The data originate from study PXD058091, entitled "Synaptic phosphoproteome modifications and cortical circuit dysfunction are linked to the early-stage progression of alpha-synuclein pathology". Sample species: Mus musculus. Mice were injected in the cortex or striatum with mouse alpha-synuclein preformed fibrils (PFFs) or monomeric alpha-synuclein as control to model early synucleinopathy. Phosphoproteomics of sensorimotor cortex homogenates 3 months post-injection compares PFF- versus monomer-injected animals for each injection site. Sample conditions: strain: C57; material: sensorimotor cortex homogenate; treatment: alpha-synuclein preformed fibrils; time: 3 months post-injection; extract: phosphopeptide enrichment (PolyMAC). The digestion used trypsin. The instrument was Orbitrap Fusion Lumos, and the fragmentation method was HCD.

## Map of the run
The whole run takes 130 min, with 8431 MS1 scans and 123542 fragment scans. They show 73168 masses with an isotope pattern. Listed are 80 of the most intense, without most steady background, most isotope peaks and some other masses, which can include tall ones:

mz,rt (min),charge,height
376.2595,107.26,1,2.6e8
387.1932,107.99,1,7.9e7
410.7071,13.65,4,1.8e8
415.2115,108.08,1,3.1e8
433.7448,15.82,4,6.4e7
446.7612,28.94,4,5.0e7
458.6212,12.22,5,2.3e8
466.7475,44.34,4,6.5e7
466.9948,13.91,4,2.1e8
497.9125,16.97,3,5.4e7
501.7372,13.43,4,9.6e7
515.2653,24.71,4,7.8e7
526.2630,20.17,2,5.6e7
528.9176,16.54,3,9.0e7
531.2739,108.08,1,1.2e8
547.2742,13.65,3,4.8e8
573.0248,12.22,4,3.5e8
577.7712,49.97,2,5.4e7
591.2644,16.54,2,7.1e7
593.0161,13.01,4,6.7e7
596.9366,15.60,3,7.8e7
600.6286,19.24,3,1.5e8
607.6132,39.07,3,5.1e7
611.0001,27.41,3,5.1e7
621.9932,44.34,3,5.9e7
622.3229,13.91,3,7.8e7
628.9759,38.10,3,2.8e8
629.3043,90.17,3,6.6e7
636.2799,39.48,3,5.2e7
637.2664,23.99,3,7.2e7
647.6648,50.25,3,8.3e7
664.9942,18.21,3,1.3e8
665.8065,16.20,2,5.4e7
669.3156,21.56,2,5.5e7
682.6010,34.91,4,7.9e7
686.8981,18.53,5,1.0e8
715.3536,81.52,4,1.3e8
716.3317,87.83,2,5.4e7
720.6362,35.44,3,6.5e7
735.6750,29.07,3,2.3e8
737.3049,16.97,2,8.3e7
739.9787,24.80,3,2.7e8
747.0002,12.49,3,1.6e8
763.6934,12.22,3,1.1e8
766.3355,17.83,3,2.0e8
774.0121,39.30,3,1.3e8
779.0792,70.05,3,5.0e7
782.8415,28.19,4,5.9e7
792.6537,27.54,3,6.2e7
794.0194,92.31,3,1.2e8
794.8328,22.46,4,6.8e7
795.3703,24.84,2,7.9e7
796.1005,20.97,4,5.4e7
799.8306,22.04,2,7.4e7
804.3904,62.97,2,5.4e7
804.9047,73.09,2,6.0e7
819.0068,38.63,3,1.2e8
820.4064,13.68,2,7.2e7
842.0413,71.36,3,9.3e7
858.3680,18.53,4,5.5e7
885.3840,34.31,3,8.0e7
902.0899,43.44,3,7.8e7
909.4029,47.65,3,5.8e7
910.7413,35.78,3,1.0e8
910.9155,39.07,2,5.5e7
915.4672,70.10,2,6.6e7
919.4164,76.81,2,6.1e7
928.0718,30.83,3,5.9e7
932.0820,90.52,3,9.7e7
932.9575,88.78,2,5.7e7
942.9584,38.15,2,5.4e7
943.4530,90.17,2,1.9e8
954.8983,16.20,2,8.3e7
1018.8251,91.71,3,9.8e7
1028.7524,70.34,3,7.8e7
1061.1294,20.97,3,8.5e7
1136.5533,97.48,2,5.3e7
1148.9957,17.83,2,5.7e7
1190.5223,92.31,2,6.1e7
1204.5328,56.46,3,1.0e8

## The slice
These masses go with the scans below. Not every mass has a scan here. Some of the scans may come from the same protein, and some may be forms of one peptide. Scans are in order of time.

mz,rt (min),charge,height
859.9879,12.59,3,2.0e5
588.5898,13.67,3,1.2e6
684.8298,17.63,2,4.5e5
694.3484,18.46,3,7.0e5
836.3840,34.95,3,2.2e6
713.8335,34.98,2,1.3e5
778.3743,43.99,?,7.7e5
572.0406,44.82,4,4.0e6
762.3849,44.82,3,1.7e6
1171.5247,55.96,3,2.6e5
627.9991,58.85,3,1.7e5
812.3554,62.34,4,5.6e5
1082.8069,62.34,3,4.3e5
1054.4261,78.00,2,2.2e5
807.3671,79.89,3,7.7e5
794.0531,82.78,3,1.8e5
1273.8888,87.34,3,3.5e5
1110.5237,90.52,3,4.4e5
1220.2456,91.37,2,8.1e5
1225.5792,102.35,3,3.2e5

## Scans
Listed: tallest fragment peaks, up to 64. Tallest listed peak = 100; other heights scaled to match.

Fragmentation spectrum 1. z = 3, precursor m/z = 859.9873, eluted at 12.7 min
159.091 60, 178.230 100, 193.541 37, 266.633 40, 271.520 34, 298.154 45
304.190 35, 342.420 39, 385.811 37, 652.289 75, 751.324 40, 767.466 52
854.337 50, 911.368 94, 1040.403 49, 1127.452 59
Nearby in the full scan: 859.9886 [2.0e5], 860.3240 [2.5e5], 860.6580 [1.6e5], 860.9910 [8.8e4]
Proposed sequence: WKAEGHS[Phospho]DEESDSEGSDSESSSR
Chance of being right: 30%
Other candidates: WKAEGHSDEES[Phospho]DSEGSDSESSSR, probability 20%; WKAEGHSDEESDS[Phospho]EGSDSESSSR, probability 5%
The site of the modification is ambiguous.
Fragment matches (top candidate): imm. W at 159.091, b2-NH3 at 298.154, y6 at 652.289, y8 at 854.337, y9 at 911.368, y10 at 1040.403, y11 at 1127.452

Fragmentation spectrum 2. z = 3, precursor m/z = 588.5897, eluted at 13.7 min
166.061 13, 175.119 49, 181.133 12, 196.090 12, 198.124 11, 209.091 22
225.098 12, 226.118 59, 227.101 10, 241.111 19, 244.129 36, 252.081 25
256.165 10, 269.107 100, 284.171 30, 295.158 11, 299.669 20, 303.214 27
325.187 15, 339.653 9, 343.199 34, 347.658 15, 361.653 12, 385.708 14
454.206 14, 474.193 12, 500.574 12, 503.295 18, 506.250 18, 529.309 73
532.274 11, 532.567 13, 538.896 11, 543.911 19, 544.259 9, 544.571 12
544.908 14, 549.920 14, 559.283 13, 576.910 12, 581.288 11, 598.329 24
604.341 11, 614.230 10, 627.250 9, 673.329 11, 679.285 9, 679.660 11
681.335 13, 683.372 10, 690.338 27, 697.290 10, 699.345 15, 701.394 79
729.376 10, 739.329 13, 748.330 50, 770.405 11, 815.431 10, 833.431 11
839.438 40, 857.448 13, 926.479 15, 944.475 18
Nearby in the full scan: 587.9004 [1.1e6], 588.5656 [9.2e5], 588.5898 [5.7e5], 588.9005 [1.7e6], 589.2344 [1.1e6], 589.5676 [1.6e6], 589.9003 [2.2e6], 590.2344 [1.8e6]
Proposed sequence: MHSATGHSSS[Phospho]PTGSLAR
Chance of being right: 95%
Other candidates: none
Fragment matches: y1 at 175.119, a2 at 241.111, b2 at 269.107, b7++ at 361.653, y8-H3PO4++ at 385.708, y5 at 503.295, y16+++ at 544.908, y6 at 604.341, y15-H3PO4++ at 699.345, y7 at 701.394, y15-H2O++ at 739.329, y15++ at 748.330, y9-H3PO4 at 857.448, y10-H3PO4 at 944.475

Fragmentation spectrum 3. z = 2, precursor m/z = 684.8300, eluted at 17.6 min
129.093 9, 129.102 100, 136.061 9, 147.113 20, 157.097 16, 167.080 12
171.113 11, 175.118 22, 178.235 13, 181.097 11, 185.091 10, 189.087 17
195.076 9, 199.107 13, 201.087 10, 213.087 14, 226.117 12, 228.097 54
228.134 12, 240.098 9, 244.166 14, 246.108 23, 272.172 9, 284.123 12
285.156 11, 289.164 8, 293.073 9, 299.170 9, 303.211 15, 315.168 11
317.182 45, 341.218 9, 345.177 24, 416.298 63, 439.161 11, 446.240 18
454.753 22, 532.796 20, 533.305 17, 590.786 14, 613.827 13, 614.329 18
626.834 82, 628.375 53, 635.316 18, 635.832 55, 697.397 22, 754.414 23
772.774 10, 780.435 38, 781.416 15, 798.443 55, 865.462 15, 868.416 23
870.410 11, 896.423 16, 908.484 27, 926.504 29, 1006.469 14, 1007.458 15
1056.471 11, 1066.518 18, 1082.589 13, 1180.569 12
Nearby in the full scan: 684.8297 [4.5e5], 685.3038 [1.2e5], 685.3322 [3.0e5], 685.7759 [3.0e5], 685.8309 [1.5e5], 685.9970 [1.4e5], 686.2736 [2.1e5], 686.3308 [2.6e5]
Proposed sequence: STGVQTS[Phospho]PDLRK
Chance of being right: 99%
Other candidates: none
Fragment matches: y1-H2O at 129.102, y1 at 147.113, b2 at 189.087, b3-H2O at 228.097, b3 at 246.108, int GVQ at 285.156, y2 at 303.211, a4 at 317.182, b4 at 345.177, y3 at 416.298, y10++ at 590.786, y5 at 628.375, p-H3PO4++ at 635.832, y6-H3PO4 at 697.397, y7-H3PO4 at 798.443, y7 at 896.423, y8-H3PO4 at 926.504, y8-H2O at 1006.469, y8-NH3 at 1007.458, y10-H3PO4 at 1082.589, y10 at 1180.569

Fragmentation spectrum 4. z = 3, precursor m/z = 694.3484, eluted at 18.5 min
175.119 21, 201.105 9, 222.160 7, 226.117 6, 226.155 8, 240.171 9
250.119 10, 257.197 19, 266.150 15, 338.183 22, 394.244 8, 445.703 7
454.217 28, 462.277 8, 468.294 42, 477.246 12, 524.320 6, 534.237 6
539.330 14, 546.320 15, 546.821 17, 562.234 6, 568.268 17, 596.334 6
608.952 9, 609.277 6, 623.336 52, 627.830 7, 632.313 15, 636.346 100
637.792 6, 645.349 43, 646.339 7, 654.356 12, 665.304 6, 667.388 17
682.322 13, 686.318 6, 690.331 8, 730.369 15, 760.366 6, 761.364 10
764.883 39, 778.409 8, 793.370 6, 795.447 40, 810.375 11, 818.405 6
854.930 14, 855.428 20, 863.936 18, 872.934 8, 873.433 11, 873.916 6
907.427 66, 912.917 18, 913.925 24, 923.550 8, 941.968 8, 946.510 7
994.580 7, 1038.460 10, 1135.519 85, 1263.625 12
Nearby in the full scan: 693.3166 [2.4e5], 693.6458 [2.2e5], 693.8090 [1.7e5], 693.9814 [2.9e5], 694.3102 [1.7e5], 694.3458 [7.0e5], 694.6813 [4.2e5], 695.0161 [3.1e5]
Proposed sequence: KKPTS[Phospho]PVKPMPQNTEYR
Chance of being right: 98%
Other candidates: none
Fragment matches: y1 at 175.119, int PQ at 226.117, int KP at 226.155, b2-NH3 at 240.171, b2 at 257.197, y2 at 338.183, y7-NH3++ at 445.703, y7++ at 454.217, b5-H3PO4 at 524.320, y4 at 568.268, y15+++ at 608.952, y10++ at 632.313, y5 at 682.322, y12++ at 730.369, y13-H3PO4++ at 764.883, y6 at 810.375, b7 at 818.405, y15-H3PO4++ at 863.936, y7 at 907.427, y15++ at 912.917, b8 at 946.510, y8 at 1038.460, y9 at 1135.519, y10 at 1263.625

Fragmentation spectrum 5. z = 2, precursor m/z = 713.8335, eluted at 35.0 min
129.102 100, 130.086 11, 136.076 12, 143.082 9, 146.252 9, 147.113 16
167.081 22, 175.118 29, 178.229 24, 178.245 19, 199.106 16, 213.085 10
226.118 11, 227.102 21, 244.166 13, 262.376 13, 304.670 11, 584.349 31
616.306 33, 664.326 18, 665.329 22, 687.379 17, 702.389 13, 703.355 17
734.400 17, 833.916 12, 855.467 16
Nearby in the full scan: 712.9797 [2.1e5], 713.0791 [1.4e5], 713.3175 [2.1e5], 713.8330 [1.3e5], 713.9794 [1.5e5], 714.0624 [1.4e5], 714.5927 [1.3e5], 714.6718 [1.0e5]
Proposed sequence: unassigned

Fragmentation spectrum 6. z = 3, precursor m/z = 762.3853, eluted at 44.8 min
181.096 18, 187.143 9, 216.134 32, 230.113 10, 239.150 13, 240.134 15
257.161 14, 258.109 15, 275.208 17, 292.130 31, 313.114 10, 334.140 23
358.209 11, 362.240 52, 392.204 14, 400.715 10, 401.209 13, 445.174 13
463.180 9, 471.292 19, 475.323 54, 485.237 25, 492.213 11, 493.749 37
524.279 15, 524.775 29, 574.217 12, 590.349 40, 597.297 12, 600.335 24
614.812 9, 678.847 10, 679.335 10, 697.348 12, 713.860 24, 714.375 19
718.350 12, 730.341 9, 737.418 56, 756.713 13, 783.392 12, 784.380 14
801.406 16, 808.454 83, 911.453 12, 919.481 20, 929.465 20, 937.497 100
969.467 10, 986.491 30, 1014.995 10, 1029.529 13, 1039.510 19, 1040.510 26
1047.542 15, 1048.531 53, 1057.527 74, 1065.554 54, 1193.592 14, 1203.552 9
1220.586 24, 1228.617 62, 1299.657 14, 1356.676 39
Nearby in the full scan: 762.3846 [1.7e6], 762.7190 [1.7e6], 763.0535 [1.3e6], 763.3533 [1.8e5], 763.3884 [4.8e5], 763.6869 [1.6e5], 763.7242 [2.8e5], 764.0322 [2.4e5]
Proposed sequence: KQTIENSQGAYQEAFDISKK
Chance of being right: 99%
Other candidates: none
Fragment matches: int SK at 216.134, int QT at 230.113, b2-H2O at 239.150, b2-NH3 at 240.134, b2 at 257.161, int QE at 258.109, y2 at 275.208, int YQ at 292.130, int AFD at 334.140, b3 at 358.209, y3 at 362.240, b7-H2O++ at 392.204, b7++ at 401.209, int EAFD at 463.180, b4 at 471.292, y4 at 475.323, b9-NH3++ at 485.237, b9++ at 493.749, y9-H2O++ at 524.279, y9-NH3++ at 524.775, y5 at 590.349, b5 at 600.335, y10++ at 614.812, y12++ at 678.847, b6-NH3 at 697.348, b6 at 714.375, b13-H2O++ at 730.341, y6 at 737.418, p-NH3+++ at 756.713, b7-H2O at 783.392, b7-NH3 at 784.380, b7 at 801.406, y7 at 808.454, b8-H2O at 911.453, y8-H2O at 919.481, b8 at 929.465, y8 at 937.497, b9-NH3 at 969.467, b9 at 986.491, y18++ at 1014.995, a10 at 1029.529, b10-H2O at 1039.510, b10-NH3 at 1040.510, y9-H2O at 1047.542, y9-NH3 at 1048.531, b10 at 1057.527, y9 at 1065.554, b11-NH3 at 1203.552, b11 at 1220.586, y10 at 1228.617, y11 at 1299.657, y12 at 1356.676

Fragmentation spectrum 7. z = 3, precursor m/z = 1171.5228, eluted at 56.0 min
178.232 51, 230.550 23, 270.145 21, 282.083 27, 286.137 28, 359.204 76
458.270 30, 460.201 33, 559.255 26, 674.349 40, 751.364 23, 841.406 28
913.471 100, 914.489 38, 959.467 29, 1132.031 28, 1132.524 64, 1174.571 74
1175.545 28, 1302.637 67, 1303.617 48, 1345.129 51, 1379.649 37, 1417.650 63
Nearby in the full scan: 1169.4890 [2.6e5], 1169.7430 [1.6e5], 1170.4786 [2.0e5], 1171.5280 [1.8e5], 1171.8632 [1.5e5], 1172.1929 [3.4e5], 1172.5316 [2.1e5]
Proposed sequence: SSLGDPTS[Phospho]PSQLGC[Carbamidomethyl]GAGSDLKDGASSSPAASEVPSR
Chance of being right: 65%
Other candidates: SSLGDPTSPS[Phospho]QLGC[Carbamidomethyl]GAGSDLKDGASSSPAASEVPSR, probability 15%; SSLGDPT[Phospho]SPSQLGC[Carbamidomethyl]GAGSDLKDGASSSPAASEVPSR, probability 5%
The site of the modification is ambiguous.
Fragment matches (top candidate): b3-H2O at 270.145, y3 at 359.204, y4 at 458.270, b5 at 460.201, y6 at 674.349, y9 at 913.471, y20++ at 959.467, y24++ at 1132.031, y24++ 13C at 1132.524, y12 at 1174.571, y14 at 1302.637, y15 at 1417.650

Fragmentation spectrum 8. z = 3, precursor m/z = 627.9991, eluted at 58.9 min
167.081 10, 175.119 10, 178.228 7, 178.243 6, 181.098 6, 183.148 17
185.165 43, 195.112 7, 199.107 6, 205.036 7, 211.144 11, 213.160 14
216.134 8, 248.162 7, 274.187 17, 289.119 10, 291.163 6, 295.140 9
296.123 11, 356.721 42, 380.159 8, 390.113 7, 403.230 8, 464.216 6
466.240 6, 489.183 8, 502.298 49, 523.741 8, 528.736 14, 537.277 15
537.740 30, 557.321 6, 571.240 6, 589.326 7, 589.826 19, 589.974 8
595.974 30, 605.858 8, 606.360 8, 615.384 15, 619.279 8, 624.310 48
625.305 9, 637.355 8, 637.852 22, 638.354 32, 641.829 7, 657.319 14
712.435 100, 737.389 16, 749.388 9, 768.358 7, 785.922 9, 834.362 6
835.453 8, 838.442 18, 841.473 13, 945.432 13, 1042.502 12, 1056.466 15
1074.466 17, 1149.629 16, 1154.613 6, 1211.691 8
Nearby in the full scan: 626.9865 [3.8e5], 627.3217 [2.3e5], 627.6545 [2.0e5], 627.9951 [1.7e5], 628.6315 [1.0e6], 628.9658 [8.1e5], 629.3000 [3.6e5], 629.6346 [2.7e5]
Proposed sequence: VLS[Phospho]PQKPTITLSAYQR
Chance of being right: 98%
Other candidates: none
Fragment matches: y1 at 175.119, a2 at 185.165, b2 at 213.160, b3 at 380.159, y3 at 466.240, y4 at 537.277, y5 at 624.310, y6 at 737.389, y7 at 838.442, y10 at 1149.629

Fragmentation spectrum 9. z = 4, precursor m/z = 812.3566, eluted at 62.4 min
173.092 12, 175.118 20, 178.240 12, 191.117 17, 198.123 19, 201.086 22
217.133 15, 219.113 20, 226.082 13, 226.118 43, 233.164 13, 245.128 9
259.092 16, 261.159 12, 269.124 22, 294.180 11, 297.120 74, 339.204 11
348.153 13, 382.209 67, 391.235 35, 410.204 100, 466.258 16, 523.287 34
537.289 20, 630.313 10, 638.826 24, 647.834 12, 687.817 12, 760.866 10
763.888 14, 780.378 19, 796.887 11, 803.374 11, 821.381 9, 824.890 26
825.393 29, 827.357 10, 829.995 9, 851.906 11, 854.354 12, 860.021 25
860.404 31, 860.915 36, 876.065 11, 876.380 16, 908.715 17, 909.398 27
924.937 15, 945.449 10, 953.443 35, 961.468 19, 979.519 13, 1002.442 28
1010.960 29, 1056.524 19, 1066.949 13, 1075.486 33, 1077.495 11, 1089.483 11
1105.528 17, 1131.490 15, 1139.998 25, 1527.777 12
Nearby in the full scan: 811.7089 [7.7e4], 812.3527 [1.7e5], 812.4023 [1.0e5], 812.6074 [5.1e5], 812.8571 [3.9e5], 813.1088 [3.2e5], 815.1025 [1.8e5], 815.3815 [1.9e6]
Proposed sequence: [Gln->pyro-Glu]-QNALLFAEEEDGEAGAEDKRS[Phospho]QEEAPGHR
Chance of being right: 99%
Other candidates: none
Fragment matches: int AE-CO at 173.092, y1 at 175.118, int FA-CO at 191.117, int AE at 201.086, int FA at 219.113, b2 at 226.082, int APG at 226.118, int LF-CO at 233.164, int EE at 259.092, int LF at 261.159, a3 at 269.124, b3 at 297.120, int FAE at 348.153, a4 at 382.209, b4 at 410.204, y4 at 466.258, b5 at 523.287, y5 at 537.289, y11-H3PO4++ at 638.826, y11++ at 687.817, y13-H3PO4++ at 760.866, y15-H3PO4++ at 824.890, y15-H3PO4++ 13C at 825.393, y16-H3PO4++ at 860.404, y24+++ at 908.715, y16++ at 909.398, y17-H3PO4++ at 924.937, y18-H3PO4++ at 953.443, y18++ at 1002.442, y19-H3PO4++ at 1010.960, y20-H3PO4++ at 1075.486, y21-H3PO4++ at 1139.998

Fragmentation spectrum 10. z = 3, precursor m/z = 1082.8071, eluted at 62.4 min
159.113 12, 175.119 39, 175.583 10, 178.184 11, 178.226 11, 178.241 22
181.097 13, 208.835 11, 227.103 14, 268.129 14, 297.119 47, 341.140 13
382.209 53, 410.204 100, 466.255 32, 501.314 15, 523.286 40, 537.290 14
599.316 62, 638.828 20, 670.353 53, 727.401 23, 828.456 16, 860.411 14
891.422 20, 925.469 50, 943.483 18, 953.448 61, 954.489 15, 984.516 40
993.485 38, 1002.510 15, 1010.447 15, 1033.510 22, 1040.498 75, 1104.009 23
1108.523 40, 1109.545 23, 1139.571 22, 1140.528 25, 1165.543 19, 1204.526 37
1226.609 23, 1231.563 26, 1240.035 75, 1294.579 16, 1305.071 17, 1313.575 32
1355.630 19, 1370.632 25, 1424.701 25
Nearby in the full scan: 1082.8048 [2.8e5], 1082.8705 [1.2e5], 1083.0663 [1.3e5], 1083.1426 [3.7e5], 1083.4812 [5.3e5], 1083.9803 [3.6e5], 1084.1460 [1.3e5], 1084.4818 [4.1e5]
The same neutral mass as scan 9, in a different charge state and at about the same time. Shared peaks include scan 9's b3, b4, b5, y1, y4 and y5.
Proposed sequence: [Gln->pyro-Glu]-QNALLFAEEEDGEAGAEDKRS[Phospho]QEEAPGHR
Chance of being right: 90%
Other candidates: none
Fragment matches: y1 at 175.119, b3 at 297.119, a4 at 382.209, b4 at 410.204, y4 at 466.255, b5 at 523.286, y5 at 537.290, y11-H3PO4++ at 638.828, b6 at 670.353, y16-H3PO4++ at 860.411, y18-H3PO4++ at 953.448, y22-H3PO4++ at 1204.526, y23-H3PO4++ at 1240.035, y24-H3PO4++ at 1313.575

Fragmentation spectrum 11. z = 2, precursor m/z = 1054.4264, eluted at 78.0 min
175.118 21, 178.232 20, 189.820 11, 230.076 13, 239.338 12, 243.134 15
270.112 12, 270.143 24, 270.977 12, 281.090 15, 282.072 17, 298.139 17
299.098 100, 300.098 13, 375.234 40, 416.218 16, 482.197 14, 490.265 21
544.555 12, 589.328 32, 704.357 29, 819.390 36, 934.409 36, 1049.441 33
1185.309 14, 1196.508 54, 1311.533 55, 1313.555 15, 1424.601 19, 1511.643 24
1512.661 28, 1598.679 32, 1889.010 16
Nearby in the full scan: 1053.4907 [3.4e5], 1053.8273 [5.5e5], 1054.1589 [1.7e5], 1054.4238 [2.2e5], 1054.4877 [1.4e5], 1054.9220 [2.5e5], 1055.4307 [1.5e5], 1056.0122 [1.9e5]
Proposed sequence: NDS[Phospho]LSSLDFDDDDVDLSR
Chance of being right: 95%
Other candidates: none
Fragment matches: y1 at 175.118, b2 at 230.076, int S[Phospho]L at 281.090, b3-H3PO4 at 299.098, y3 at 375.234, y4 at 490.265, y5 at 589.328, y6 at 704.357, y7 at 819.390, y8 at 934.409, y9 at 1049.441, y10 at 1196.508, y11 at 1311.533, y12 at 1424.601, y13 at 1511.643, y14 at 1598.679

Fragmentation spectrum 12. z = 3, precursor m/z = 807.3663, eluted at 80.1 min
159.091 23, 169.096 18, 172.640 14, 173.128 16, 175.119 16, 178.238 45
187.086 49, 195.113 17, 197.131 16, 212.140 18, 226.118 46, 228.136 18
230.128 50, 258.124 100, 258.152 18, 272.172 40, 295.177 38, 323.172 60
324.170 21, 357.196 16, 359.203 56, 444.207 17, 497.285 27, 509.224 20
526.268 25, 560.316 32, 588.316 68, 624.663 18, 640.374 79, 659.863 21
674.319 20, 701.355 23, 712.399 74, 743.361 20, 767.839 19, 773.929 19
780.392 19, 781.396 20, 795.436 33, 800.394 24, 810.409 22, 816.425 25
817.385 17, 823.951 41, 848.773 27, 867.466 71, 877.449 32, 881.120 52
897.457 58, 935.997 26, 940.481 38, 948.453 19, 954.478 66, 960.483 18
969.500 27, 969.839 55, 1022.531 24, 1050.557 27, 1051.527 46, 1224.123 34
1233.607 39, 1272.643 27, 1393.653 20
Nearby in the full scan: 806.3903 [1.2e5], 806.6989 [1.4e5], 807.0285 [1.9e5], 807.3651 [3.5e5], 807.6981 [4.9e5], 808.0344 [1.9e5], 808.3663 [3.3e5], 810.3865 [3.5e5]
Proposed sequence: AWVSDIQEC[Carbamidomethyl]LS[Phospho]PGPC[Carbamidomethyl]PAISPR
Chance of being right: 90%
Other candidates: AWVS[Phospho]DIQEC[Carbamidomethyl]LSPGPC[Carbamidomethyl]PAISPR, probability 5%
The site of the modification is ambiguous.
Fragment matches (top candidate): imm. W at 159.091, y1 at 175.119, y4-NH3++ at 228.136, a2 at 230.128, b2 at 258.124, y2 at 272.172, b3 at 357.196, y3 at 359.203, int SDIQ at 444.207, y10++ at 526.268, y6 at 640.374, b7 at 800.394, y8 at 897.457, y9 at 954.478, y10 at 1051.527, y13-H3PO4 at 1393.653

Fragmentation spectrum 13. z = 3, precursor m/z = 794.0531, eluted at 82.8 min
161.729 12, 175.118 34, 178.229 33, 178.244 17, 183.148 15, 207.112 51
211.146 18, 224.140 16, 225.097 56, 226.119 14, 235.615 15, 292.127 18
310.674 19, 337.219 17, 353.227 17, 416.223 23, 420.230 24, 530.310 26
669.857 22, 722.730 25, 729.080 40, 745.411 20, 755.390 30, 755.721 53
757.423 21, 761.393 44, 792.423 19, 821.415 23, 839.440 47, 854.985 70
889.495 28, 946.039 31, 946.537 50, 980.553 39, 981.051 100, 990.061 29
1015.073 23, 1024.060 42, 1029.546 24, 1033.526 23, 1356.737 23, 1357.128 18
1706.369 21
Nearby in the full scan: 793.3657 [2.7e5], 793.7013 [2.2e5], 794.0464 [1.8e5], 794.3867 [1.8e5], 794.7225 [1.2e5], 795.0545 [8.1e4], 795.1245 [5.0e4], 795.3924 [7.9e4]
Proposed sequence: HSS[Phospho]IS[Phospho]PVRLPLNSSLGAELSR
Chance of being right: 90%
Other candidates: none
Fragment matches: y1 at 175.118, b2 at 225.097, int PVR at 353.227, y7 at 745.411, p-H3PO4+++ at 761.393, y16++ at 854.985, y17-H3PO4++ at 889.495, y18-H3PO4++ at 946.039, y18-H3PO4++ 13C at 946.537, y19-H3PO4++ at 1029.546, y10 at 1033.526, y13 at 1356.737

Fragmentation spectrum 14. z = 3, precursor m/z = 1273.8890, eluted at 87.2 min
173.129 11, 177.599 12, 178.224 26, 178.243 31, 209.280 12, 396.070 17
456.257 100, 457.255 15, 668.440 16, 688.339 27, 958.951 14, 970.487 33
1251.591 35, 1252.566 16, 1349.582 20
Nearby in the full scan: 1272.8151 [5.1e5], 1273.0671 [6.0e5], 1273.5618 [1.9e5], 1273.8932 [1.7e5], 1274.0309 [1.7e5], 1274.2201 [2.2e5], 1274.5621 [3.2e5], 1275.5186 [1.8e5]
Proposed sequence: SIASSVQSEPC[Carbamidomethyl]SGMVSGIIS[Phospho]PSDLPDS[Phospho]PGQTMPPSR at M+1
Chance of being right: 20%
Other candidates: SIAS[Phospho]SVQSEPC[Carbamidomethyl]SGMVSGIISPSDLPDS[Phospho]PGQTMPPSR at M+1, probability 5%; SIASS[Phospho]VQSEPC[Carbamidomethyl]SGMVSGIISPSDLPDS[Phospho]PGQTMPPSR at M+1, probability 5%; S[Phospho]IASSVQSEPC[Carbamidomethyl]SGMVSGIISPSDLPDS[Phospho]PGQTMPPSR at M+1, probability 5%
The site of the modification is ambiguous.
Fragment matches (top candidate): a2 at 173.129, y4 at 456.257, y6 at 688.339, y9 at 970.487, y12-H3PO4 at 1251.591, y12 at 1349.582

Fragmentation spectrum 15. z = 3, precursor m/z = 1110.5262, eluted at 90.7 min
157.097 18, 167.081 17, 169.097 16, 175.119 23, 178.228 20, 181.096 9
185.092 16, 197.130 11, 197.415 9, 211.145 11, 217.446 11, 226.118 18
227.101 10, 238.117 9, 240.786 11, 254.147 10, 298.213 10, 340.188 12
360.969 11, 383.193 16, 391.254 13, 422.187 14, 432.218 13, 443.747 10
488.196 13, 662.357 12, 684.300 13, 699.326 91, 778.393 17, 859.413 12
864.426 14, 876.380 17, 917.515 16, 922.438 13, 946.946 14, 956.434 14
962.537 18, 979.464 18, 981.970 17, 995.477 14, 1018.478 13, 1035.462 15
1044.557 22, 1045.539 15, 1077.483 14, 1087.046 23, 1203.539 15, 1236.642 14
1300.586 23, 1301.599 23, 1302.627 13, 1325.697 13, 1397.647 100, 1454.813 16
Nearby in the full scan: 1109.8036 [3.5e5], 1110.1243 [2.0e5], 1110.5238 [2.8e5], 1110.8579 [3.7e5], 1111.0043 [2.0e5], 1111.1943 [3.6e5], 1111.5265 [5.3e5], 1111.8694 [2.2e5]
Proposed sequence: ASGSLS[Phospho]PPVLAPLS[Phospho]PGVEIPPSHDLSLESC[Carbamidomethyl]R
Chance of being right: 60%
Other candidates: ASGS[Phospho]LSPPVLAPLS[Phospho]PGVEIPPSHDLSLESC[Carbamidomethyl]R, probability 15%; AS[Phospho]GSLSPPVLAPLS[Phospho]PGVEIPPSHDLSLESC[Carbamidomethyl]R, probability 10%
The site of the modification is ambiguous.
Fragment matches (top candidate): y1 at 175.119, int PGV at 254.147, int EIP at 340.188, int PGVE at 383.193, y3 at 422.187, y12++ at 699.326, y7 at 864.426, b9 at 876.380, y17++ at 946.946, b11-H3PO4 at 962.537, y8 at 979.464, y10 at 1203.539, y11 at 1300.586, y11 13C at 1301.599, y12 at 1397.647

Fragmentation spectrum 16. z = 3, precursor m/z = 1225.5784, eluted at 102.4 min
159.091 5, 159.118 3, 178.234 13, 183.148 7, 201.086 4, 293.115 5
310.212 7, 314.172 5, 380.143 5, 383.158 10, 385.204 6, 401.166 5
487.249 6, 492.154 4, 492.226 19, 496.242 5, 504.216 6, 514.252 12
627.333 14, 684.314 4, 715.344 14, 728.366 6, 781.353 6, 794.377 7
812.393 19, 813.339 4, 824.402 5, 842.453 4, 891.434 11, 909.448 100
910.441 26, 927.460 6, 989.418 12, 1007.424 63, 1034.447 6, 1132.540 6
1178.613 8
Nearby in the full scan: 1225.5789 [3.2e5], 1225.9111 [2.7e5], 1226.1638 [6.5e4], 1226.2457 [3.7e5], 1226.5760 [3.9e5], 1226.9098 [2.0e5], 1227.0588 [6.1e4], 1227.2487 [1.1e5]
Proposed sequence: EAEALLQSMGLTTDSPIVFSEYWVPPPMS[Phospho]PSSK
Chance of being right: 60%
Other candidates: EAEALLQSMGLTTDSPIVFSEYWVPPPMSPS[Phospho]SK, probability 15%; EAEALLQSMGLTTDSPIVFSEYWVPPPMSPSS[Phospho]K, probability 15%
The site of the modification is ambiguous.
Fragment matches (top candidate): imm. W at 159.091, b2 at 201.086, y5++ at 293.115, int PIV at 310.212, int EAL at 314.172, int SEY at 380.143, b4-H2O at 383.158, b4 at 401.166, y5-H3PO4 at 487.249, b5-H2O at 496.242, y9++ at 504.216, b5 at 514.252, b6 at 627.333, y7-H3PO4 at 715.344, y8-H3PO4 at 812.393, y9-H3PO4 at 909.448, y16-H3PO4++ at 910.441, y9-H2O at 989.418, y9 at 1007.424

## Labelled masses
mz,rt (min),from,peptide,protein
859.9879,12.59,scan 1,WKAEGHS[Phospho]DEESDSEGSDSESSSR (only a guess),"Stk26, if the peptide is right"
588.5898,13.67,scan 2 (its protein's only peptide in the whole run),MHSATGHSSS[Phospho]PTGSLAR,Nhsl2 (rests on one peptide)
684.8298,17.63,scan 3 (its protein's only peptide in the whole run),STGVQTS[Phospho]PDLRK,Insyn2a (rests on one peptide)
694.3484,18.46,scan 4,KKPTS[Phospho]PVKPMPQNTEYR,Apc
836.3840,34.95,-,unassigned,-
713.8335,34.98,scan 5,unassigned,-
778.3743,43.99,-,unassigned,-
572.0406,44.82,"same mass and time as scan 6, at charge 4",KQTIENSQGAYQEAFDISKK,Ywhaq
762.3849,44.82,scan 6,KQTIENSQGAYQEAFDISKK,Ywhaq
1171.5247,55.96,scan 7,SSLGDPTS[Phospho]PSQLGC[Carbamidomethyl]GAGSDLKDGASSSPAASEVPSR (site uncertain),Mindy2
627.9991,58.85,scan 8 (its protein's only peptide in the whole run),VLS[Phospho]PQKPTITLSAYQR,Nup88 (rests on one peptide)
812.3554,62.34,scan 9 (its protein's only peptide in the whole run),[Gln->pyro-Glu]-QNALLFAEEEDGEAGAEDKRS[Phospho]QEEAPGHR,Vgf (rests on one peptide)
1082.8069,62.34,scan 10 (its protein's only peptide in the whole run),[Gln->pyro-Glu]-QNALLFAEEEDGEAGAEDKRS[Phospho]QEEAPGHR,Vgf (rests on one peptide)
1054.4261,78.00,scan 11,NDS[Phospho]LSSLDFDDDDVDLSR,Apc
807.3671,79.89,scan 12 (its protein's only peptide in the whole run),AWVSDIQEC[Carbamidomethyl]LS[Phospho]PGPC[Carbamidomethyl]PAISPR (site uncertain),Sh2b1 (rests on one peptide)
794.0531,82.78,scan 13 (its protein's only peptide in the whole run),HSS[Phospho]IS[Phospho]PVRLPLNSSLGAELSR,Cdk12 (rests on one peptide)
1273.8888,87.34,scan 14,SIASSVQSEPC[Carbamidomethyl]SGMVSGIIS[Phospho]PSDLPDS[Phospho]PGQTMPPSR at M+1 (only a guess),"Apc, if the peptide is right"
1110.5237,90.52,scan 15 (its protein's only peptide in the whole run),ASGSLS[Phospho]PPVLAPLS[Phospho]PGVEIPPSHDLSLESC[Carbamidomethyl]R (site uncertain),Sh2b1 (rests on one peptide)
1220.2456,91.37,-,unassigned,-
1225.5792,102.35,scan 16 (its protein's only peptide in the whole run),EAEALLQSMGLTTDSPIVFSEYWVPPPMS[Phospho]PSSK (site uncertain),Dync1i2 (rests on one peptide)

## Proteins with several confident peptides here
- Scans 4 and 11: 2 peptides of Adenomatous polyposis coli protein (Apc, Q61315). These scans cover residues 1768-1784 and 1857-1874 of its 2845 residues. Scan 14 may belong here too.
- Scans 12 and 15: 2 peptides of SH2B adapter protein 1 (Sh2b1, Q91ZM2). These scans cover residues 83-113 and 366-386 of its 756 residues.